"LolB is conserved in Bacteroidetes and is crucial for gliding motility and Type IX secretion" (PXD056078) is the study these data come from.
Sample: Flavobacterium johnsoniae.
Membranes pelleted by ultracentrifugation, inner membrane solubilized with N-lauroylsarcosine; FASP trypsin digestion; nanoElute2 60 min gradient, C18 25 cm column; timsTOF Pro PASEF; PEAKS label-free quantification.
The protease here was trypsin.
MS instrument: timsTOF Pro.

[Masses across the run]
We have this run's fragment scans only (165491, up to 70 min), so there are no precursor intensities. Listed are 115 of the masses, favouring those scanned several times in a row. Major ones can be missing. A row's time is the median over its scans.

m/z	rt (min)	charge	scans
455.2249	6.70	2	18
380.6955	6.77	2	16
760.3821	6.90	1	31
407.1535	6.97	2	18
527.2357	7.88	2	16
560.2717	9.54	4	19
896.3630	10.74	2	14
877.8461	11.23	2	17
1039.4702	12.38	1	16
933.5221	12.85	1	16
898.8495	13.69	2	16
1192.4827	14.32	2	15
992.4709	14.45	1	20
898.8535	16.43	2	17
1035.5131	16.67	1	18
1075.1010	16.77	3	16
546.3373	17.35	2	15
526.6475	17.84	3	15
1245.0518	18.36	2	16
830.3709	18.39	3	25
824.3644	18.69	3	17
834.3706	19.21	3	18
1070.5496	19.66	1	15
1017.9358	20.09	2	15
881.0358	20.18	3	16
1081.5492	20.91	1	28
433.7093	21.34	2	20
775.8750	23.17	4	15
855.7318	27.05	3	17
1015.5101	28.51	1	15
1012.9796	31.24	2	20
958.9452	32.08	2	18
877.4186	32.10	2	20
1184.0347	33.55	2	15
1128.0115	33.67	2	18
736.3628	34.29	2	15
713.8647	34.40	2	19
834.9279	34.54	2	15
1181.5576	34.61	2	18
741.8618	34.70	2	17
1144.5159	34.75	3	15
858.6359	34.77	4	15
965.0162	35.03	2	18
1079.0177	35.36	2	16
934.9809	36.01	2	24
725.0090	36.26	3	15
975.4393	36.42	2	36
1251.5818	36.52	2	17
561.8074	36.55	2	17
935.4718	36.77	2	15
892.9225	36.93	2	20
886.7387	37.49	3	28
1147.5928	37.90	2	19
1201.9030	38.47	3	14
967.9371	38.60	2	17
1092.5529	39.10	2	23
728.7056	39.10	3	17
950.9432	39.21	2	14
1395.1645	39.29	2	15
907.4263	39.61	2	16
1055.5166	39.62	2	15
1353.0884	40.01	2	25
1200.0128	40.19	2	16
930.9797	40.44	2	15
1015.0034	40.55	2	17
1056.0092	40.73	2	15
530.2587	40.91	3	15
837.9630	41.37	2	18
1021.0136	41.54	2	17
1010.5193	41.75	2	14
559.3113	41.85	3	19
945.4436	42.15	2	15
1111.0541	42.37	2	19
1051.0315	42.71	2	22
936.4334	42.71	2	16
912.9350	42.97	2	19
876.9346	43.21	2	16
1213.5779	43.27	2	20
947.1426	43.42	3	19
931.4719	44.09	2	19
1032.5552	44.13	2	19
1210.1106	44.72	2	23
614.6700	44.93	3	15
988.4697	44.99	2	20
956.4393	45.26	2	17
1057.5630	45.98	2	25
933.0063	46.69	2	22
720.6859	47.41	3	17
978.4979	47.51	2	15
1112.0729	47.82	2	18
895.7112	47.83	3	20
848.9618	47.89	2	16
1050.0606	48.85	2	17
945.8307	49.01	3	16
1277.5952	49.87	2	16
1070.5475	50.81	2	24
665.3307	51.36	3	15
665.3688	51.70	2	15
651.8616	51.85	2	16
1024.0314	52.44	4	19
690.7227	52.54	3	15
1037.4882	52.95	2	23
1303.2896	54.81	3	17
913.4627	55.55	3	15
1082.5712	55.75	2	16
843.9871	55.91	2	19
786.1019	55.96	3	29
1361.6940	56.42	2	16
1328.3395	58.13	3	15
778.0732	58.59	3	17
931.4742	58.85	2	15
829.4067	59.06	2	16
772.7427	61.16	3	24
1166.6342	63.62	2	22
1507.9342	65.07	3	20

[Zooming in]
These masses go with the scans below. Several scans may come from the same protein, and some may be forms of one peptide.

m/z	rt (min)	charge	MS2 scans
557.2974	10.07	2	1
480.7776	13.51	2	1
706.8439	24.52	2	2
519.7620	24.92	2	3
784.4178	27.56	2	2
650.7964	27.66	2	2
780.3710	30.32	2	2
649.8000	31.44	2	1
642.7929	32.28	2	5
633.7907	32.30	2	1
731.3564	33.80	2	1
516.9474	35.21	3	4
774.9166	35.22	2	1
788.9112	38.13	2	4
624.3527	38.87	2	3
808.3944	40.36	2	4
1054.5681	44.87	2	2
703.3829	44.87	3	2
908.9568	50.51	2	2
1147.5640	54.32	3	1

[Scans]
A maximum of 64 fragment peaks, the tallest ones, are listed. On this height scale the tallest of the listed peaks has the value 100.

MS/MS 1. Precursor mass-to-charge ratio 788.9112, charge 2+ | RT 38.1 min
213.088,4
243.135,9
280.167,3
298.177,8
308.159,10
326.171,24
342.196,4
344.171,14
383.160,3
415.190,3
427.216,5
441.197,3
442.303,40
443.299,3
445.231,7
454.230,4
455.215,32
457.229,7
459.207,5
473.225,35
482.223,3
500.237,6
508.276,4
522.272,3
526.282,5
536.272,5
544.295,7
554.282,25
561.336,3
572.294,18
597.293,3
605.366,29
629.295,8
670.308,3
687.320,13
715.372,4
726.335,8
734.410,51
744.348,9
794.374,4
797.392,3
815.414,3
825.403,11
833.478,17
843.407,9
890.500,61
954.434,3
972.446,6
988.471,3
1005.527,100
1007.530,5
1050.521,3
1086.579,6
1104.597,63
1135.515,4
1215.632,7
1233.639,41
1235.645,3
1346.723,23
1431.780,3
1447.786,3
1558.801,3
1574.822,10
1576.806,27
What each peak is:
| m/z | ion |
|---|---|
| 442.30 | y4 |
| 605.37 | y5 +Y |
| 734.41 | y6 +E |
| 833.48 | y7 +V |
| 890.50 | y8 +G |
| 1005.53 | y9 +D |
| 1104.60 | y10 +V |
| 1233.64 | y11 +E |
| 1346.72 | y12 +I |
| 473.23 | b4 |
| 572.29 | b5 +V |
| 687.32 | b6 +D |
| 744.35 | b7 +G |
| 843.41 | b8 +V |
| 972.45 | b9 +E |
| 1135.52 | b10 +Y |
| 1086.58 | y10-H2O |
| 1215.63 | y11-H2O |
| 213.09 | b2-H2O |
| 326.17 | b3-H2O |
| 455.22 | b4-H2O |
| 554.28 | b5-H2O |
| 726.34 | b7-H2O |
| 825.40 | b8-H2O |
| 445.23 | a4 |
| 544.30 | a5 |
| 815.41 | a8 |
| 1576.81 | precursor |
| 243.14 | IE internal |
| 457.23 | IEVD internal |
Putative IDs:
1. ETIEVDGVEYPVVK [99%]
Protein: 50S ribosomal protein L31 (SAMN05444388_10390, A0A1M5KIG2)

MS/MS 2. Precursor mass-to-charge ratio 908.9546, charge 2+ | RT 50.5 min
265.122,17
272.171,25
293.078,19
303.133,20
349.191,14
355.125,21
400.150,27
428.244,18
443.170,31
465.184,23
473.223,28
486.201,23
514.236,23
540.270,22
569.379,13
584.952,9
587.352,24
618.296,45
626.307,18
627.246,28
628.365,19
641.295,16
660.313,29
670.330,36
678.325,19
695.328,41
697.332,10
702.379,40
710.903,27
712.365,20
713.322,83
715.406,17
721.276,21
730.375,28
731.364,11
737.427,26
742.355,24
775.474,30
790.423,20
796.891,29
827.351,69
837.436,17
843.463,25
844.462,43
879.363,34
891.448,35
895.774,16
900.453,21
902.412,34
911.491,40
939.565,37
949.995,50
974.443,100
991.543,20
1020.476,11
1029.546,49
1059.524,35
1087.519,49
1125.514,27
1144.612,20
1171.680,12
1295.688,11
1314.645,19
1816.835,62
What each peak is:
| m/z | ion |
|---|---|
| 974.44 | y8 |
| 1087.52 | y9 +I |
| 303.13 | b3 +SQS |
| 730.38 | b7 |
| 843.46 | b8 +I |
| 1295.69 | y11-H2O |
| 486.20 | b5-H2O |
| 712.37 | b7-H2O |
| 702.38 | a7 |
| 900.45 | precursor-NH3^2 |
Putative IDs:
1. SQSSNLLIFSLYSDDK [60%]
2. another sequence or form [40%]
Protein: Transporter, hydrophobe/amphiphile efflux-1 (HAE1) family (Fjoh_4131, A5FCD3), if the peptide is right

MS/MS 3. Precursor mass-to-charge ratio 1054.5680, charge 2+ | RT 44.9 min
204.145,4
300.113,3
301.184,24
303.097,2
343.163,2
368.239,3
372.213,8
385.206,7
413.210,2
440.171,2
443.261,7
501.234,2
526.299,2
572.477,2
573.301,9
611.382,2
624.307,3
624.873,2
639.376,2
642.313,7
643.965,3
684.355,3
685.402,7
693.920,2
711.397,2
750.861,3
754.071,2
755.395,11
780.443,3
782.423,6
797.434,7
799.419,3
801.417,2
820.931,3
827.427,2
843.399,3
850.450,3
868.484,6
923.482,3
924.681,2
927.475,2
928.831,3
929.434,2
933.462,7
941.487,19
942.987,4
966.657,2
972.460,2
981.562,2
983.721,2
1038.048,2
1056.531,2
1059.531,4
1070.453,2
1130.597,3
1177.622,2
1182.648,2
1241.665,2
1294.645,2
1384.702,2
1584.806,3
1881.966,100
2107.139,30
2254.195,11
What each peak is:
| m/z | ion |
|---|---|
| 301.18 | y3 +PGK |
| 443.26 | y5 +AA |
| 799.42 | y8 +NIE |
| 927.48 | y9 +Q |
| 1056.53 | y10 +E |
| 1881.97 | y19 |
| 941.49 | y19^2 |
| 639.38 | b6 |
| 797.43 | b8 +SA |
| 868.48 | b9 +A |
| 981.56 | b10 +L |
| 1294.65 | y13-NH3 |
| 850.45 | b9-H2O |
| 385.21 | ALAE internal |
Putative IDs:
1. LIPSDISAALAEQNIEAAPGK [99%]
Protein: Transporter, hydrophobe/amphiphile efflux-1 (HAE1) family (Fjoh_4131, A5FCD3)

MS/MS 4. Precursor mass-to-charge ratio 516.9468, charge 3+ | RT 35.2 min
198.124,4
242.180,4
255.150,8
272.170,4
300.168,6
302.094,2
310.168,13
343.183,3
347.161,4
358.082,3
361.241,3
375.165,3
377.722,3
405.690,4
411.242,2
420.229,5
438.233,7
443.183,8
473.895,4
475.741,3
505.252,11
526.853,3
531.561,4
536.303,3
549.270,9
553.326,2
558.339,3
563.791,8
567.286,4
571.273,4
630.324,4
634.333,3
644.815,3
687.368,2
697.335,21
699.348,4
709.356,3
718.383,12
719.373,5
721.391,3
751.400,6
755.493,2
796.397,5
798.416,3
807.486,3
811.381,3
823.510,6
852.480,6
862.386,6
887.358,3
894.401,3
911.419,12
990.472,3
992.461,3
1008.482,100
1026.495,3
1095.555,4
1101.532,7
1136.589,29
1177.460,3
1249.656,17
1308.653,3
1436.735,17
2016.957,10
What each peak is:
| m/z | ion |
|---|---|
| 438.23 | y3 +QYK |
| 697.34 | y5 +MQ |
| 796.40 | y6 +V |
| 911.42 | y7 +D |
| 1008.48 | y8 +P |
| 1136.59 | y9 +K |
| 1249.66 | y10 +L |
| 718.38 | y11^2 +W |
| 300.17 | b2 +IW |
| 549.27 | y4-NH3 |
| 894.40 | y7-NH3 |
| 990.47 | y8-H2O |
| 709.36 | y11-H2O^2 |
Putative IDs:
1. IWLKPDVMQQYK [99%]
Protein: Transporter, hydrophobe/amphiphile efflux-1 (HAE1) family (Fjoh_4131, A5FCD3)

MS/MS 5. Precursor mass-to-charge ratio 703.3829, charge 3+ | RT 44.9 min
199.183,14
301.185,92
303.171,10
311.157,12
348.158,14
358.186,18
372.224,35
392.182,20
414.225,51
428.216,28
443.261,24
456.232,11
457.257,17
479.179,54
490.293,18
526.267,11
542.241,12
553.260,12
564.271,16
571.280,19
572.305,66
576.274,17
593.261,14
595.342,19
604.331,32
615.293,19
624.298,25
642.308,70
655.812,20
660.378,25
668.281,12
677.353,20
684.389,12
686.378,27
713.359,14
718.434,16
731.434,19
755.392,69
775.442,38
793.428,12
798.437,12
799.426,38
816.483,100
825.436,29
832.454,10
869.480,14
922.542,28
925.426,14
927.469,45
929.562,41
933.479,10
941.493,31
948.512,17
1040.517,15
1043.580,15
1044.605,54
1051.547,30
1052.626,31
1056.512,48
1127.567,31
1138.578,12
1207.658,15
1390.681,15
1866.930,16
The same neutral mass as scan 3, in a different charge state and at about the same time. Recurring here: that scan's y3, y5, y8, y10 and y19^2.
What each peak is:
| m/z | ion |
|---|---|
| 301.19 | y3 +PGK |
| 372.22 | y4 +A |
| 443.26 | y5 +A |
| 572.31 | y6 +E |
| 799.43 | y8 +NI |
| 1056.51 | y10 +EQ |
| 1127.57 | y11 +A |
| 941.49 | y19^2 |
| 199.18 | a2 |
| 428.22 | NIEA internal |
Putative IDs:
1. LIPSDISAALAEQNIEAAPGK [90%]
Protein: Transporter, hydrophobe/amphiphile efflux-1 (HAE1) family (Fjoh_4131, A5FCD3)
Likely interfering peptide: AEYDILVNELTK (2+), giving b4 479.18, y5 604.33, y7 816.48, y8 929.56, y10 1207.66

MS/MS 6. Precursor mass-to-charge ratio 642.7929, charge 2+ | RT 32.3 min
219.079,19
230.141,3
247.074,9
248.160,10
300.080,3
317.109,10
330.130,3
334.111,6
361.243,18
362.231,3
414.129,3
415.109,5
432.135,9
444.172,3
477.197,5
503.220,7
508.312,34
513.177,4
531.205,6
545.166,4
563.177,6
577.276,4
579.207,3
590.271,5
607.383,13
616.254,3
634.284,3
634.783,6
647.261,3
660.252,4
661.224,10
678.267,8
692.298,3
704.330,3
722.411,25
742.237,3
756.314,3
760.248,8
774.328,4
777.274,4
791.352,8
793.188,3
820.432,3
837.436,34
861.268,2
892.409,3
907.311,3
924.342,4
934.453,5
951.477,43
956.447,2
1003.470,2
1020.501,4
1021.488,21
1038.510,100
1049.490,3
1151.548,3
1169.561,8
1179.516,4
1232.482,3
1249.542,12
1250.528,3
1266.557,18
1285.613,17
What each peak is:
| m/z | ion |
|---|---|
| 248.16 | y2 +TK |
| 361.24 | y3 +I |
| 508.31 | y4 +F |
| 607.38 | y5 +V |
| 722.41 | y6 +D |
| 837.44 | y7 +D |
| 951.48 | y8 +N |
| 1038.51 | y9 +S |
| 1169.56 | y10 +M |
| 247.07 | b2 +DM |
| 334.11 | b3 +S |
| 563.18 | b5 +ND |
| 777.27 | b7 +DV |
| 924.34 | b8 +F |
| 934.45 | y8-NH3 |
| 1020.50 | y9-H2O |
| 1021.49 | y9-NH3 |
| 1151.55 | y10-H2O |
| 545.17 | b5-H2O |
| 760.25 | b7-NH3 |
| 907.31 | b8-NH3 |
| 219.08 | a2 |
| 634.28 | precursor-NH3^2 |
| 317.11 | SND internal |
| 330.13 | DDV internal |
| 432.14 | SNDD internal |
| 444.17 | NDDV internal |
| 477.20 | DDVF internal |
Putative IDs:
1. DMSNDDVFITK [99%]
Protein: 50S ribosomal protein L31 (SAMN05444388_10390, A0A1M5KIG2)

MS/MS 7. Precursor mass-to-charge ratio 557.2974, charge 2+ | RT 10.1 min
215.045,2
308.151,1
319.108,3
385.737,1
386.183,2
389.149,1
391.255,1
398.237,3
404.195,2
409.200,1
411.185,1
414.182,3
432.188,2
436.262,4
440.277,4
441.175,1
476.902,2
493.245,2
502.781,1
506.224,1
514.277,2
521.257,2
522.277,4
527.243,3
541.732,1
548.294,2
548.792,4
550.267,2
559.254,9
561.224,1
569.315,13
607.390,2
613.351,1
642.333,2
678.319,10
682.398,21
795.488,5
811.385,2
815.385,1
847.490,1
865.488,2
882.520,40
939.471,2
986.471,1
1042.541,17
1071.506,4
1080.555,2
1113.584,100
What each peak is:
| m/z | ion |
|---|---|
| 678.32 | y5 |
| 815.39 | y6 +H |
| 493.25 | y8^2 +GI |
| 436.26 | b4 |
| 939.47 | b8 |
| 548.29 | precursor-H2O^2 |
| 1113.58 | precursor |
Putative IDs:
1. KGIHPENYR [90%]
Protein: 50S ribosomal protein L31 (SAMN05444388_10390, A0A1M5KIG2)

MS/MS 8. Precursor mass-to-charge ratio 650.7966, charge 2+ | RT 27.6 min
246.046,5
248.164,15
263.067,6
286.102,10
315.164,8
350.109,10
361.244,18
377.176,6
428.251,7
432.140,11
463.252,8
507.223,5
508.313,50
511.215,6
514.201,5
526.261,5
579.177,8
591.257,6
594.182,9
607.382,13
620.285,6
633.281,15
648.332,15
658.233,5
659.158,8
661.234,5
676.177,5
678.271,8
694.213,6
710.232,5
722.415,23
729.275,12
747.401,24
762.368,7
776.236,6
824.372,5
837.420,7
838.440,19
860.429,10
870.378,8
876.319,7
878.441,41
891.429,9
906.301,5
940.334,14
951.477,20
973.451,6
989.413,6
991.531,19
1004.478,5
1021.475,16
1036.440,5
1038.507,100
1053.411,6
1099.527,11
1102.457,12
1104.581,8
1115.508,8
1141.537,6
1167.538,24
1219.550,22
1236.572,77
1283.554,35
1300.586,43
Compared with scan 6, the neutral mass is about 16.01 Da heavier. Shared peaks include scan 6's y2, y3, y4, y5, y6, y7, y8 and y9. Moved by the same mass: that scan's b5 to 579.18, b8 to 940.33.
What each peak is:
| m/z | ion |
|---|---|
| 248.16 | y2 +TK |
| 361.24 | y3 +I |
| 508.31 | y4 +F |
| 607.38 | y5 +V |
| 722.42 | y6 +D |
| 837.42 | y7 +D |
| 951.48 | y8 +N |
| 1038.51 | y9 +S |
| 263.07 | b2 +DM[Oxidation] |
| 579.18 | b5 +SND |
| 940.33 | b8 +DVF |
| 1053.41 | b9 +I |
| 1021.48 | y9-NH3 |
| 1167.54 | y10-H2O |
| 286.10 | b3-CH4SO |
| 676.18 | b6-H2O |
| 776.24 | b7-NH3 |
| 989.41 | b9-CH4SO |
Putative IDs:
1. DM[Oxidation]SNDDVFITK [90%]
Protein: 50S ribosomal protein L31 (SAMN05444388_10390, A0A1M5KIG2)

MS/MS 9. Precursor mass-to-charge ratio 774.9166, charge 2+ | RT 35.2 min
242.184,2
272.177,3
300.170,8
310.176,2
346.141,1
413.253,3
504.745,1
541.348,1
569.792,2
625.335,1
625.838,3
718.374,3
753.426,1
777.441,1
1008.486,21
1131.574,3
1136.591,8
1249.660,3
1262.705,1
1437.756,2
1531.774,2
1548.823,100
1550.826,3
Same neutral mass as scan 4, in a different charge state and at about the same time. Shared peaks include scan 4's b2, y8, y9, y10 and y11^2.
What each peak is:
| m/z | ion |
|---|---|
| 310.18 | y2 +YK |
| 1008.49 | y8 |
| 504.75 | y8^2 |
| 1136.59 | y9 +K |
| 1249.66 | y10 +L |
| 625.34 | y10^2 |
| 718.37 | y11^2 +W |
| 300.17 | b2 +IW |
| 413.25 | b3 +L |
| 541.35 | b4 +K |
| 753.43 | b6 +PD |
| 272.18 | a2 |
| 1548.82 | precursor |
| 346.14 | DVM internal |
Putative IDs:
1. IWLKPDVMQQYK [99%]
Protein: Transporter, hydrophobe/amphiphile efflux-1 (HAE1) family (Fjoh_4131, A5FCD3)

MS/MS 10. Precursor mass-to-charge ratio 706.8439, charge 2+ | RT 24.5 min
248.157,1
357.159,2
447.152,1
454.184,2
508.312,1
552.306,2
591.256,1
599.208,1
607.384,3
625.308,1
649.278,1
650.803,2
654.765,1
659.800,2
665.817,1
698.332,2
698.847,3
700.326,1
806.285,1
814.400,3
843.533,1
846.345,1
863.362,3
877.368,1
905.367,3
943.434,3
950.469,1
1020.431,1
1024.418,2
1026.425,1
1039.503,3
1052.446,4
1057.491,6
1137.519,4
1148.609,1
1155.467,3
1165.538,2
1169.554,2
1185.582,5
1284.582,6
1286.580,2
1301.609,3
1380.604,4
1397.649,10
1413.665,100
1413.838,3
Against scan 6, this peptide measures about 128.10 Da heavier. Shared peaks include scan 6's y2, y4, y5 and y10. Shifted by that mass: that scan's b7 to 905.37 (b8 here), b8 to 1052.45 (b9 here).
What each peak is:
| m/z | ion |
|---|---|
| 248.16 | y2 +TK |
| 508.31 | y4 +FI |
| 607.38 | y5 +V |
| 1169.55 | y10 |
| 1284.58 | y11 +D |
| 806.29 | b7 |
| 905.37 | b8 +V |
| 1052.45 | b9 +F |
| 1165.54 | b10 +I |
| 357.16 | b3-H2O |
| 698.33 | precursor-NH3^2 |
Putative IDs:
1. KDMSNDDVFITK [80%]
2. another sequence or form [20%]
Protein: 50S ribosomal protein L31 (SAMN05444388_10390, A0A1M5KIG2), if the peptide is right

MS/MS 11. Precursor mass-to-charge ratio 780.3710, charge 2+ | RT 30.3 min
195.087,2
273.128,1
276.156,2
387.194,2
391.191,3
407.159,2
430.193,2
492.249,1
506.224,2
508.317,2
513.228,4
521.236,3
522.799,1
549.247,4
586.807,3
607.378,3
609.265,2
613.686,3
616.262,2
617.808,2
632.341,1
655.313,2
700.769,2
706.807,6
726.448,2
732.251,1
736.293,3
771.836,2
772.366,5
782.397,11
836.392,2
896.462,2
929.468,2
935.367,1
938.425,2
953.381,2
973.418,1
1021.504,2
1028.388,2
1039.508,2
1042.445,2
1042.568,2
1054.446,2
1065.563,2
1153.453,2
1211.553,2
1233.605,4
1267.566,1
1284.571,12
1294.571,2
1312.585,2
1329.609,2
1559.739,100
Relative to scan 6, this peptide measures about 275.16 Da heavier. Shared peaks include scan 6's y4 and y5. Moved by the same mass: that scan's b3 to 609.27 (b5 here).
What each peak is:
| m/z | ion |
|---|---|
| 508.32 | y4 |
| 607.38 | y5 +V |
| 1284.57 | y11 |
| 391.19 | b3 +FKD |
| 609.27 | b5 +MS |
| 953.38 | b8 +NDD |
| 1312.59 | b11 +VFI |
| 1267.57 | y11-NH3 |
| 935.37 | b8-H2O |
| 1294.57 | b11-H2O |
| 1559.74 | precursor |
Putative IDs:
1. FKDMSNDDVFITK [75%]
2. another sequence or form [25%]
Protein: 50S ribosomal protein L31 (SAMN05444388_10390, A0A1M5KIG2), if the peptide is right

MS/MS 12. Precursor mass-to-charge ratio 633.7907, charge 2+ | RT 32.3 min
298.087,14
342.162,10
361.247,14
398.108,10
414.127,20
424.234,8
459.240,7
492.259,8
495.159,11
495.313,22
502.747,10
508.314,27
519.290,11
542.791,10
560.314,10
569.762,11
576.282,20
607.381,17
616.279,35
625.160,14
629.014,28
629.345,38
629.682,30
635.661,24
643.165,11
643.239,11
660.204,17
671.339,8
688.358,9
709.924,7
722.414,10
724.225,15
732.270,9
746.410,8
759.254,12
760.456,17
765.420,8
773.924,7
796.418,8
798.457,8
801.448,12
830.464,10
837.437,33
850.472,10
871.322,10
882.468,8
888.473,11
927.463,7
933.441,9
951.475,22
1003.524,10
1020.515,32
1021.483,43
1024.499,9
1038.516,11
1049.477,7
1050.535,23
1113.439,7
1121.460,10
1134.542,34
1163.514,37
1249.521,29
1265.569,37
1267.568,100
Compared with scan 6, this peptide measures about 18.00 Da lighter. Recurring here: that scan's y3, y4, y5, y6, y7, y8 and y9. Moved by the same mass: that scan's b7 to 759.25.
What each peak is:
| m/z | ion |
|---|---|
| 361.25 | y3 +ITK |
| 508.31 | y4 +F |
| 607.38 | y5 +V |
| 722.41 | y6 +D |
| 837.44 | y7 +D |
| 951.48 | y8 +N |
| 1038.52 | y9 +S |
| 660.20 | b6 |
| 759.25 | b7 +V |
| 1020.52 | y9-H2O |
| 1021.48 | y9-NH3 |
| 576.28 | y10-H2O^2 |
| 298.09 | b3-H2O |
| 643.17 | b6-NH3 |
Putative IDs:
1. D[Dehydrated]MSNDDVFITK [70%]
2. DMS[Dehydrated]NDDVFITK [15%]
The site of the modification is ambiguous.
Protein: 50S ribosomal protein L31 (SAMN05444388_10390, A0A1M5KIG2)

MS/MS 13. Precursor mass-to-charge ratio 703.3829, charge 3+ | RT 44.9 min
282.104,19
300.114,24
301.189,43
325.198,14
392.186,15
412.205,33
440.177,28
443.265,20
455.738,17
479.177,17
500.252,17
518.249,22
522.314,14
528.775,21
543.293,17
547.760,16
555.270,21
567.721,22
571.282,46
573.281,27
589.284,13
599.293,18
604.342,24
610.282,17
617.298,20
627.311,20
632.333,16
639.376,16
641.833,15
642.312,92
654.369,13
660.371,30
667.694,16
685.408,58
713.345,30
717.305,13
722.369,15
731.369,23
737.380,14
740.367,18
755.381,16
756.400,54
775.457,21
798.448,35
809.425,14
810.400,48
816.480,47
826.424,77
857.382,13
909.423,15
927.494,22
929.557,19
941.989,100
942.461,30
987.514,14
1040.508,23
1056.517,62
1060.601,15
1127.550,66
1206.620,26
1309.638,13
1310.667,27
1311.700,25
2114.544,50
Same neutral mass as scan 3, in a different charge state and at about the same time. The peaks in common include that scan's b6, y3, y5 and y9.
What each peak is:
| m/z | ion |
|---|---|
| 301.19 | y3 +PGK |
| 443.27 | y5 +AA |
| 927.49 | y9 |
| 528.78 | y10^2 +E |
| 1311.70 | y13 +ALA |
| 639.38 | b6 |
| 455.74 | y9-NH3^2 |
Putative IDs:
1. LIPSDISAALAEQNIEAAPGK [90%]
Protein: Transporter, hydrophobe/amphiphile efflux-1 (HAE1) family (Fjoh_4131, A5FCD3)

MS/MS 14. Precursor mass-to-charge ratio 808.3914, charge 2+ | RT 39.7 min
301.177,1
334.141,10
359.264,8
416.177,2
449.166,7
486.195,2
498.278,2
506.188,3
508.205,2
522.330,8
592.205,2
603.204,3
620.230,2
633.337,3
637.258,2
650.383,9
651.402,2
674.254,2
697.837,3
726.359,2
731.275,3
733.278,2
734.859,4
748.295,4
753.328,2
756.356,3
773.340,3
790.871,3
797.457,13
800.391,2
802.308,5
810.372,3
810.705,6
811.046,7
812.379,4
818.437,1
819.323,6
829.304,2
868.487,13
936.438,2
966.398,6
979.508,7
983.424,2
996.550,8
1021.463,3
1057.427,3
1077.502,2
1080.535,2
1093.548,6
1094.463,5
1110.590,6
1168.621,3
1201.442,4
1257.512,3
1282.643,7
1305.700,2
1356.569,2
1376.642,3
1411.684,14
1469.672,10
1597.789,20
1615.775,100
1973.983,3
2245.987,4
What each peak is:
| m/z | ion |
|---|---|
| 359.26 | y3 +VIK |
| 522.33 | y4 +Y |
| 650.38 | y5 +Q |
| 797.46 | y6 +F |
| 868.49 | y7 +A |
| 996.55 | y8 +Q |
| 1110.59 | y9 +N |
| 1282.64 | y11 +N[Deamidated]G |
| 1411.68 | y12 +E |
| 734.86 | y13^2 +G |
| 334.14 | b3 +FGE |
| 449.17 | b4 +N[Deamidated] |
| 506.19 | b5 +G |
| 620.23 | b6 +N |
| 748.30 | b7 +Q |
| 819.32 | b8 +A |
| 966.40 | b9 +F |
| 1094.46 | b10 +Q |
| 1257.51 | b11 +Y |
| 1356.57 | b12 +V |
| 1469.67 | b13 +I |
| 979.51 | y8-NH3 |
| 1093.55 | y9-NH3 |
| 697.84 | y12-NH3^2 |
| 603.20 | b6-NH3 |
| 731.28 | b7-NH3 |
| 802.31 | b8-NH3 |
| 1615.78 | precursor |
Putative IDs:
1. FGEN[Deamidated]GNQAFQYVIK [99%]
Protein: Transporter, hydrophobe/amphiphile efflux-1 (HAE1) family (Fjoh_4131, A5FCD3)

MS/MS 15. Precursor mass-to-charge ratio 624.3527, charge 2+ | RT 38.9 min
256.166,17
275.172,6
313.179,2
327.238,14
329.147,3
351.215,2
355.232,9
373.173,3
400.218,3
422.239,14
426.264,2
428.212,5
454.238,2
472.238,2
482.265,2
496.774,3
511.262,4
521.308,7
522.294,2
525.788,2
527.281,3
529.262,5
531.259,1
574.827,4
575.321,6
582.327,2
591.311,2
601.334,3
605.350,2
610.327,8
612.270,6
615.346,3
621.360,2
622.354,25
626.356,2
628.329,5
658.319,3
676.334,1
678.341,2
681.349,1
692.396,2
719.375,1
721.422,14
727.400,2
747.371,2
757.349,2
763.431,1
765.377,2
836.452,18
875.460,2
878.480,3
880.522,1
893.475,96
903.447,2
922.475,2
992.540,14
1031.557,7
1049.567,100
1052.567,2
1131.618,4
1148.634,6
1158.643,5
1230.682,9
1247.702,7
What each peak is:
| m/z | ion |
|---|---|
| 275.17 | y3 +GAK |
| 422.24 | y4 +F |
| 521.31 | y5 +V |
| 622.35 | y6 +T |
| 721.42 | y7 +V |
| 836.45 | y8 +D |
| 893.48 | y9 +G |
| 992.54 | y10 +V |
| 496.77 | y10^2 |
| 1049.57 | y11 +G |
| 1148.63 | y12 +V |
| 574.83 | y12^2 |
| 256.17 | b3 +VVG |
| 355.23 | b4 +V |
| 527.28 | b6 +GD |
| 626.36 | b7 +V |
| 727.40 | b8 +T |
| 875.46 | y9-H2O |
| 1031.56 | y11-H2O |
| 1131.62 | y12-NH3 |
| 327.24 | a4 |
| 615.35 | precursor-H2O^2 |
| 1247.70 | precursor |
| 329.15 | GVGD internal |
| 373.17 | GDVT internal |
Putative IDs:
1. VVGVGDVTVFGAK [99%]
Protein: Transporter, hydrophobe/amphiphile efflux-1 (HAE1) family (Fjoh_4131, A5FCD3)

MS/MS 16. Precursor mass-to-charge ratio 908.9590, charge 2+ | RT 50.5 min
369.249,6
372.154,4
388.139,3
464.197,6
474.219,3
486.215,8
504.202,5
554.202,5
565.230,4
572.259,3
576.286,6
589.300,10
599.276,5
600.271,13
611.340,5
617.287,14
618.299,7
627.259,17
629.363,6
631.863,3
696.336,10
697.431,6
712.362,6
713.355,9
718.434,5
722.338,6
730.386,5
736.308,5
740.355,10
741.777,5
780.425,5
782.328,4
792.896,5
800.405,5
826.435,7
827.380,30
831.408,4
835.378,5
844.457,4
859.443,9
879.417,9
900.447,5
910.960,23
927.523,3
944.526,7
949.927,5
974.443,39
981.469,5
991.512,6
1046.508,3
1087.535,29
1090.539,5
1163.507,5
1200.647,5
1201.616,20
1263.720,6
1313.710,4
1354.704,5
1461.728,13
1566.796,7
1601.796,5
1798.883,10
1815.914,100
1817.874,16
What each peak is:
| m/z | ion |
|---|---|
| 464.20 | y4 |
| 627.26 | y5 +Y |
| 740.36 | y6 +L |
| 827.38 | y7 +S |
| 974.44 | y8 +F |
| 1087.54 | y9 +I |
| 1313.71 | y11 +LL |
| 1601.80 | y14 +SSN |
| 504.20 | b5 |
| 617.29 | b6 +L |
| 722.34 | y6-H2O |
| 792.90 | y14-NH3^2 |
| 372.15 | b4-H2O |
| 599.28 | b6-H2O |
| 600.27 | b6-NH3 |
| 712.36 | b7-H2O |
| 713.36 | b7-NH3 |
| 826.44 | b8-NH3 |
| 900.45 | precursor-NH3^2 |
Putative IDs:
1. SQSSNLLIFSLYSDDK [99%]
Protein: Transporter, hydrophobe/amphiphile efflux-1 (HAE1) family (Fjoh_4131, A5FCD3)

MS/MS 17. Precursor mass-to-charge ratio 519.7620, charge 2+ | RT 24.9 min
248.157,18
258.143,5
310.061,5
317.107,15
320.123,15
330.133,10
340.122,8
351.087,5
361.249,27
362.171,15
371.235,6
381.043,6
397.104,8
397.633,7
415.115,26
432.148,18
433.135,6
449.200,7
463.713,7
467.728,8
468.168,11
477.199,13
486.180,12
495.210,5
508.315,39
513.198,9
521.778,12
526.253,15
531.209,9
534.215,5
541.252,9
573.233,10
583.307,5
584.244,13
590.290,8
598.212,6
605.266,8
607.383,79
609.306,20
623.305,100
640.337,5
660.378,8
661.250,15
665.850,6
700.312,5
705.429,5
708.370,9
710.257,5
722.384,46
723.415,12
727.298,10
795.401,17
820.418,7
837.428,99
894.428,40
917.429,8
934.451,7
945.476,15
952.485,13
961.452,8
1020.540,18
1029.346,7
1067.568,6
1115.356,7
Against scan 6, this peptide measures about 246.06 Da lighter. Recurring here: that scan's y2, y3, y4, y5 and y7. Moved by the same mass: scan 6's b5 to 317.11 (b3 here), b7 to 531.21 (b5 here).
What each peak is:
| m/z | ion |
|---|---|
| 248.16 | y2 +TK |
| 361.25 | y3 +I |
| 508.32 | y4 +F |
| 607.38 | y5 +V |
| 837.43 | y7 +DD |
| 317.11 | b3 +SND |
| 531.21 | b5 +DV |
| 820.42 | y7-NH3 |
| 934.45 | y8-NH3 |
| 467.73 | y8-NH3^2 |
| 415.12 | b4-NH3 |
| 513.20 | b5-H2O |
| 661.25 | b6-NH3 |
| 330.13 | DDV internal |
| 362.17 | DVF internal |
| 477.20 | DDVF internal |
Putative IDs:
1. SNDDVFITK [99%]
Protein: 50S ribosomal protein L31 (SAMN05444388_10390, A0A1M5KIG2)

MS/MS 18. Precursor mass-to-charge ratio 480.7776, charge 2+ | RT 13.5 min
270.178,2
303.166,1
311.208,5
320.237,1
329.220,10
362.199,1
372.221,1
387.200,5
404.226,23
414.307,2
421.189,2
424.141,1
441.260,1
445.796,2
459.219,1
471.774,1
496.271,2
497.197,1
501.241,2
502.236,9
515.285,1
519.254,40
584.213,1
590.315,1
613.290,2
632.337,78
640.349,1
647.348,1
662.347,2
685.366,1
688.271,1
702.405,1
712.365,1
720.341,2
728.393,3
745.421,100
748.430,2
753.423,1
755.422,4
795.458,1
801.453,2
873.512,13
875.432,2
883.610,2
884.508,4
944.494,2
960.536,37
What each peak is:
| m/z | ion |
|---|---|
| 404.23 | y4 |
| 519.25 | y5 +D |
| 632.34 | y6 +I |
| 745.42 | y7 +L |
| 873.51 | y8 +K |
| 329.22 | b3 +SKL |
| 387.20 | y4-NH3 |
| 501.24 | y5-H2O |
| 728.39 | y7-NH3 |
| 311.21 | b3-H2O |
| 471.77 | precursor-H2O^2 |
Putative IDs:
1. SKLIDTAGR [99%]
Protein: 50S ribosomal protein L31 (SAMN05444388_10390, A0A1M5KIG2)

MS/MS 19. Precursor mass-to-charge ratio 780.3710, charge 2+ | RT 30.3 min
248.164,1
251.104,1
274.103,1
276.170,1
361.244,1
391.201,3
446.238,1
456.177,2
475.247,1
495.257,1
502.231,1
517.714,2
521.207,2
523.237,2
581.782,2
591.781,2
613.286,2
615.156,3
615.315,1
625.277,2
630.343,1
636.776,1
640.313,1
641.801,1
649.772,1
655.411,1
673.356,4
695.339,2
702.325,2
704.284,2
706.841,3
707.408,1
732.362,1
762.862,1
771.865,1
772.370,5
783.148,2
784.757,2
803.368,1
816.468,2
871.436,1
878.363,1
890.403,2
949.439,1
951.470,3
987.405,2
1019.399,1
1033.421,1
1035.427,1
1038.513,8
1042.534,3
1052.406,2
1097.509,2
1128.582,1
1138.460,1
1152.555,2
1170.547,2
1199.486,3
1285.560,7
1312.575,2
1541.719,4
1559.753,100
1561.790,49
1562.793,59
Compared with scan 6, the neutral mass is about 275.16 Da heavier. Shared peaks include that scan's y2, y3, y8 and y9. Moved by the same mass: scan 6's b8 to 1199.49 (b10 here).
What each peak is:
| m/z | ion |
|---|---|
| 248.16 | y2 +TK |
| 361.24 | y3 +I |
| 951.47 | y8 |
| 1038.51 | y9 +S |
| 706.84 | y12^2 +KDM |
| 276.17 | b2 +FK |
| 391.20 | b3 +D |
| 1199.49 | b10 |
| 1312.58 | b11 +I |
| 1035.43 | b9-NH3 |
| 517.71 | b9-H2O^2 |
| 771.87 | precursor-NH3^2 |
Putative IDs:
1. FKDMSNDDVFITK [55%]
2. another sequence or form [45%]
Protein: 50S ribosomal protein L31 (SAMN05444388_10390, A0A1M5KIG2), if the peptide is right

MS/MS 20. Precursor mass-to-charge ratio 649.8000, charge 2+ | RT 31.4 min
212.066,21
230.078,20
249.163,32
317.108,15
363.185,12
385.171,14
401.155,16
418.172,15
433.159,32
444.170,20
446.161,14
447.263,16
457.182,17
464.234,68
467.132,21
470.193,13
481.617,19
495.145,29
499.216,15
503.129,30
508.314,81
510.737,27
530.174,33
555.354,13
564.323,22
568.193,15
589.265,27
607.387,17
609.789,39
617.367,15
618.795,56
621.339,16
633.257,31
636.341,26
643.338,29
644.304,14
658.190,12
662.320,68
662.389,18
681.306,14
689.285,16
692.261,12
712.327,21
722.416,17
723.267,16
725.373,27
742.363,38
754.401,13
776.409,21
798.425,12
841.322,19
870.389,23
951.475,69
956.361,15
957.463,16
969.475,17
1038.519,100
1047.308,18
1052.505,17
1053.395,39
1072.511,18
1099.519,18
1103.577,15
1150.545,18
What each peak is:
| m/z | ion |
|---|---|
| 508.31 | y4 |
| 607.39 | y5 +V |
| 1052.51 | y9 |
Putative IDs:
1. DMSNDEVFITK [90%]
Protein: a variant or close relative of 50S ribosomal protein L31 (SAMN05444388_10390, A0A1M5KIG2)

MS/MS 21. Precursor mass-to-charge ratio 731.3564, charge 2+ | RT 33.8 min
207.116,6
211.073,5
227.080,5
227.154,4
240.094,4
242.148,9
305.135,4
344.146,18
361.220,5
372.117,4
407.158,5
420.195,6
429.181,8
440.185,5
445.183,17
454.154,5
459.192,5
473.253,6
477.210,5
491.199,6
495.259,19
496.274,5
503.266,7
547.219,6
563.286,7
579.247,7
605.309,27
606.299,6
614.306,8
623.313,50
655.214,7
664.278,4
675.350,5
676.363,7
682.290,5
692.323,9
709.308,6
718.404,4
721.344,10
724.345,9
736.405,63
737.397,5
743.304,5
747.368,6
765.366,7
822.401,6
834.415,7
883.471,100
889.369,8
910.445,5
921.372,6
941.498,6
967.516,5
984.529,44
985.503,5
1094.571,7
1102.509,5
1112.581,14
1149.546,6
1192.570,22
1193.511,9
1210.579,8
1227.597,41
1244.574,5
What each peak is:
| m/z | ion |
|---|---|
| 495.26 | y4 |
| 623.31 | y5 +Q |
| 736.41 | y6 +L |
| 883.47 | y7 +F |
| 984.53 | y8 +T |
| 1112.58 | y9 +Q |
| 1227.60 | y10 +D |
| 614.31 | y10^2 |
| 579.25 | b5 |
| 1244.57 | b10 |
| 606.30 | y5-NH3 |
| 1094.57 | y9-H2O |
| 1210.58 | y10-NH3 |
| 605.31 | y10-H2O^2 |
| 207.12 | a2 |
| 407.16 | YDQ internal |
| 477.21 | QNYA internal |
| 503.27 | FLQN internal |
Putative IDs:
1. AYDQTFLQNYAK [99%]
Protein: Transporter, hydrophobe/amphiphile efflux-1 (HAE1) family (Fjoh_4131, A5FCD3)

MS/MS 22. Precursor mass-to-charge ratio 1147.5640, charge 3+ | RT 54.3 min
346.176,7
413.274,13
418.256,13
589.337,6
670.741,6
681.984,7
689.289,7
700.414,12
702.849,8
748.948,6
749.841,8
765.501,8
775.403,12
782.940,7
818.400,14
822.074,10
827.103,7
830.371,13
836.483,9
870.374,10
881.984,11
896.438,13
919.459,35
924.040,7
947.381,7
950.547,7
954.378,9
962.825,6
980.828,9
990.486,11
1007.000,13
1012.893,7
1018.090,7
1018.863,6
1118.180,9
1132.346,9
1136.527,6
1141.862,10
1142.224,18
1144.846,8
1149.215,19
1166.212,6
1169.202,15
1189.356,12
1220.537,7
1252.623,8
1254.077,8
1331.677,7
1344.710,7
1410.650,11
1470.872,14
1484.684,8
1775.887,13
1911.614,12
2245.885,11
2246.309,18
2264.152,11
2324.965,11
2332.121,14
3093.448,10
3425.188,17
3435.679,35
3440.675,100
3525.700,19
What each peak is:
| m/z | ion |
|---|---|
| 589.34 | y6 |
| 818.40 | y8 +ND |
| 919.46 | y9 +T |
| 990.49 | y10 +A |
| 1410.65 | y14 |
| 413.27 | b4 |
| 2332.12 | b21-H2O |
| 1141.86 | precursor-NH3^3 |
| 3440.68 | precursor |
Putative IDs:
1. SIVIPLEEQINGVENMTYMTSTATNDGNASIK [60%]
2. another sequence or form [40%]
Protein: Transporter, hydrophobe/amphiphile efflux-1 (HAE1) family (Fjoh_4131, A5FCD3), if the peptide is right

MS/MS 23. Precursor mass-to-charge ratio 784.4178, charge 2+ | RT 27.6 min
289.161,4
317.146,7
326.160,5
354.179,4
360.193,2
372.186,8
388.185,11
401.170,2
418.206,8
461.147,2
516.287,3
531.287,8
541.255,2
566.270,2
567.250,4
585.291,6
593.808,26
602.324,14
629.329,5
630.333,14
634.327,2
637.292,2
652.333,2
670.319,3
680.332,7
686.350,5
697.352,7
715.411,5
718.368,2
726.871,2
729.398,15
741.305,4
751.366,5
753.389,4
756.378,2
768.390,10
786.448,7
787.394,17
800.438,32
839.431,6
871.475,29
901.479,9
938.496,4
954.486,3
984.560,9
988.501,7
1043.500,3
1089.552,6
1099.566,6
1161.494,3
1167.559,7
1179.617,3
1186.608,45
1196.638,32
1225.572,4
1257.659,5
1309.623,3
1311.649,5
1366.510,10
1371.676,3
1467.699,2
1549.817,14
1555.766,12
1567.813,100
What each peak is:
| m/z | ion |
|---|---|
| 289.16 | y2 +NR |
| 516.29 | y4 +VQ |
| 630.33 | y5 +N |
| 729.40 | y6 +V |
| 800.44 | y7 +A |
| 871.48 | y8 +A |
| 984.56 | y9 +L |
| 1196.64 | y11 +PD |
| 372.19 | b4 |
| 697.35 | b7 +PDL |
| 768.39 | b8 +A |
| 839.43 | b9 +A |
| 938.50 | b10 +V |
| 1179.62 | y11-NH3 |
| 354.18 | b4-H2O |
| 680.33 | b7-NH3 |
| 751.37 | b8-NH3 |
| 1567.81 | precursor |
Putative IDs:
1. VGTNPDLAAVNVQNR [99%]
Protein: Transporter, hydrophobe/amphiphile efflux-1 (HAE1) family (Fjoh_4131, A5FCD3)

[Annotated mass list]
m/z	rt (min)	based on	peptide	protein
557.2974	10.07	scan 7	KGIHPENYR	50S ribosomal protein L31 (A0A1M5KIG2)
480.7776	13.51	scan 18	SKLIDTAGR	50S ribosomal protein L31 (A0A1M5KIG2)
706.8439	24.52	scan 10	KDMSNDDVFITK (uncertain)	50S ribosomal protein L31 (A0A1M5KIG2), if the peptide is right
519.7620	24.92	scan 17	SNDDVFITK	50S ribosomal protein L31 (A0A1M5KIG2)
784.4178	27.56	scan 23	VGTNPDLAAVNVQNR	Transporter, hydrophobe/amphiphile efflux-1 (HAE1) family (A5FCD3)
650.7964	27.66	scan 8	DM[Oxidation]SNDDVFITK	50S ribosomal protein L31 (A0A1M5KIG2)
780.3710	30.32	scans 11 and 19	FKDMSNDDVFITK (uncertain)	50S ribosomal protein L31 (A0A1M5KIG2), if the peptide is right
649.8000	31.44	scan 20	DMSNDEVFITK	a variant or close relative of 50S ribosomal protein L31 (A0A1M5KIG2)
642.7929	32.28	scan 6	DMSNDDVFITK	50S ribosomal protein L31 (A0A1M5KIG2)
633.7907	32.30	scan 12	D[Dehydrated]MSNDDVFITK (site uncertain)	50S ribosomal protein L31 (A0A1M5KIG2)
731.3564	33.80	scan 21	AYDQTFLQNYAK	Transporter, hydrophobe/amphiphile efflux-1 (HAE1) family (A5FCD3)
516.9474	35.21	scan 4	IWLKPDVMQQYK	Transporter, hydrophobe/amphiphile efflux-1 (HAE1) family (A5FCD3)
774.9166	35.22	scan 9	IWLKPDVMQQYK	Transporter, hydrophobe/amphiphile efflux-1 (HAE1) family (A5FCD3)
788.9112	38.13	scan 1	ETIEVDGVEYPVVK	50S ribosomal protein L31 (A0A1M5KIG2)
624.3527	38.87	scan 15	VVGVGDVTVFGAK	Transporter, hydrophobe/amphiphile efflux-1 (HAE1) family (A5FCD3)
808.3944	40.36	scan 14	FGEN[Deamidated]GNQAFQYVIK	Transporter, hydrophobe/amphiphile efflux-1 (HAE1) family (A5FCD3)
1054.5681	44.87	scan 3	LIPSDISAALAEQNIEAAPGK	Transporter, hydrophobe/amphiphile efflux-1 (HAE1) family (A5FCD3)
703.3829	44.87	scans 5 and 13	LIPSDISAALAEQNIEAAPGK	Transporter, hydrophobe/amphiphile efflux-1 (HAE1) family (A5FCD3)
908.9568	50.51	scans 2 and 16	SQSSNLLIFSLYSDDK	Transporter, hydrophobe/amphiphile efflux-1 (HAE1) family (A5FCD3)
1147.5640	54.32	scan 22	SIVIPLEEQINGVENMTYMTSTATNDGNASIK (uncertain)	Transporter, hydrophobe/amphiphile efflux-1 (HAE1) family (A5FCD3), if the peptide is right

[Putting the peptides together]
- Scans 1, 6, 7, 8, 12, 17, 18 and 20: 6 peptides of 50S ribosomal protein L31 (SAMN05444388_10390, A0A1M5KIG2) or of its close relatives. Scans 10, 11 and 19 may belong here too.
- Scans 3, 4, 5, 9, 13, 14, 15, 16, 21 and 23: 7 peptides of Transporter, hydrophobe/amphiphile efflux-1 (HAE1) family (Fjoh_4131, A5FCD3). These scans cover residues 96-110, 132-159, 169-181 and 187-233 of its 1057 residues. Scans 2 and 22 may belong here too.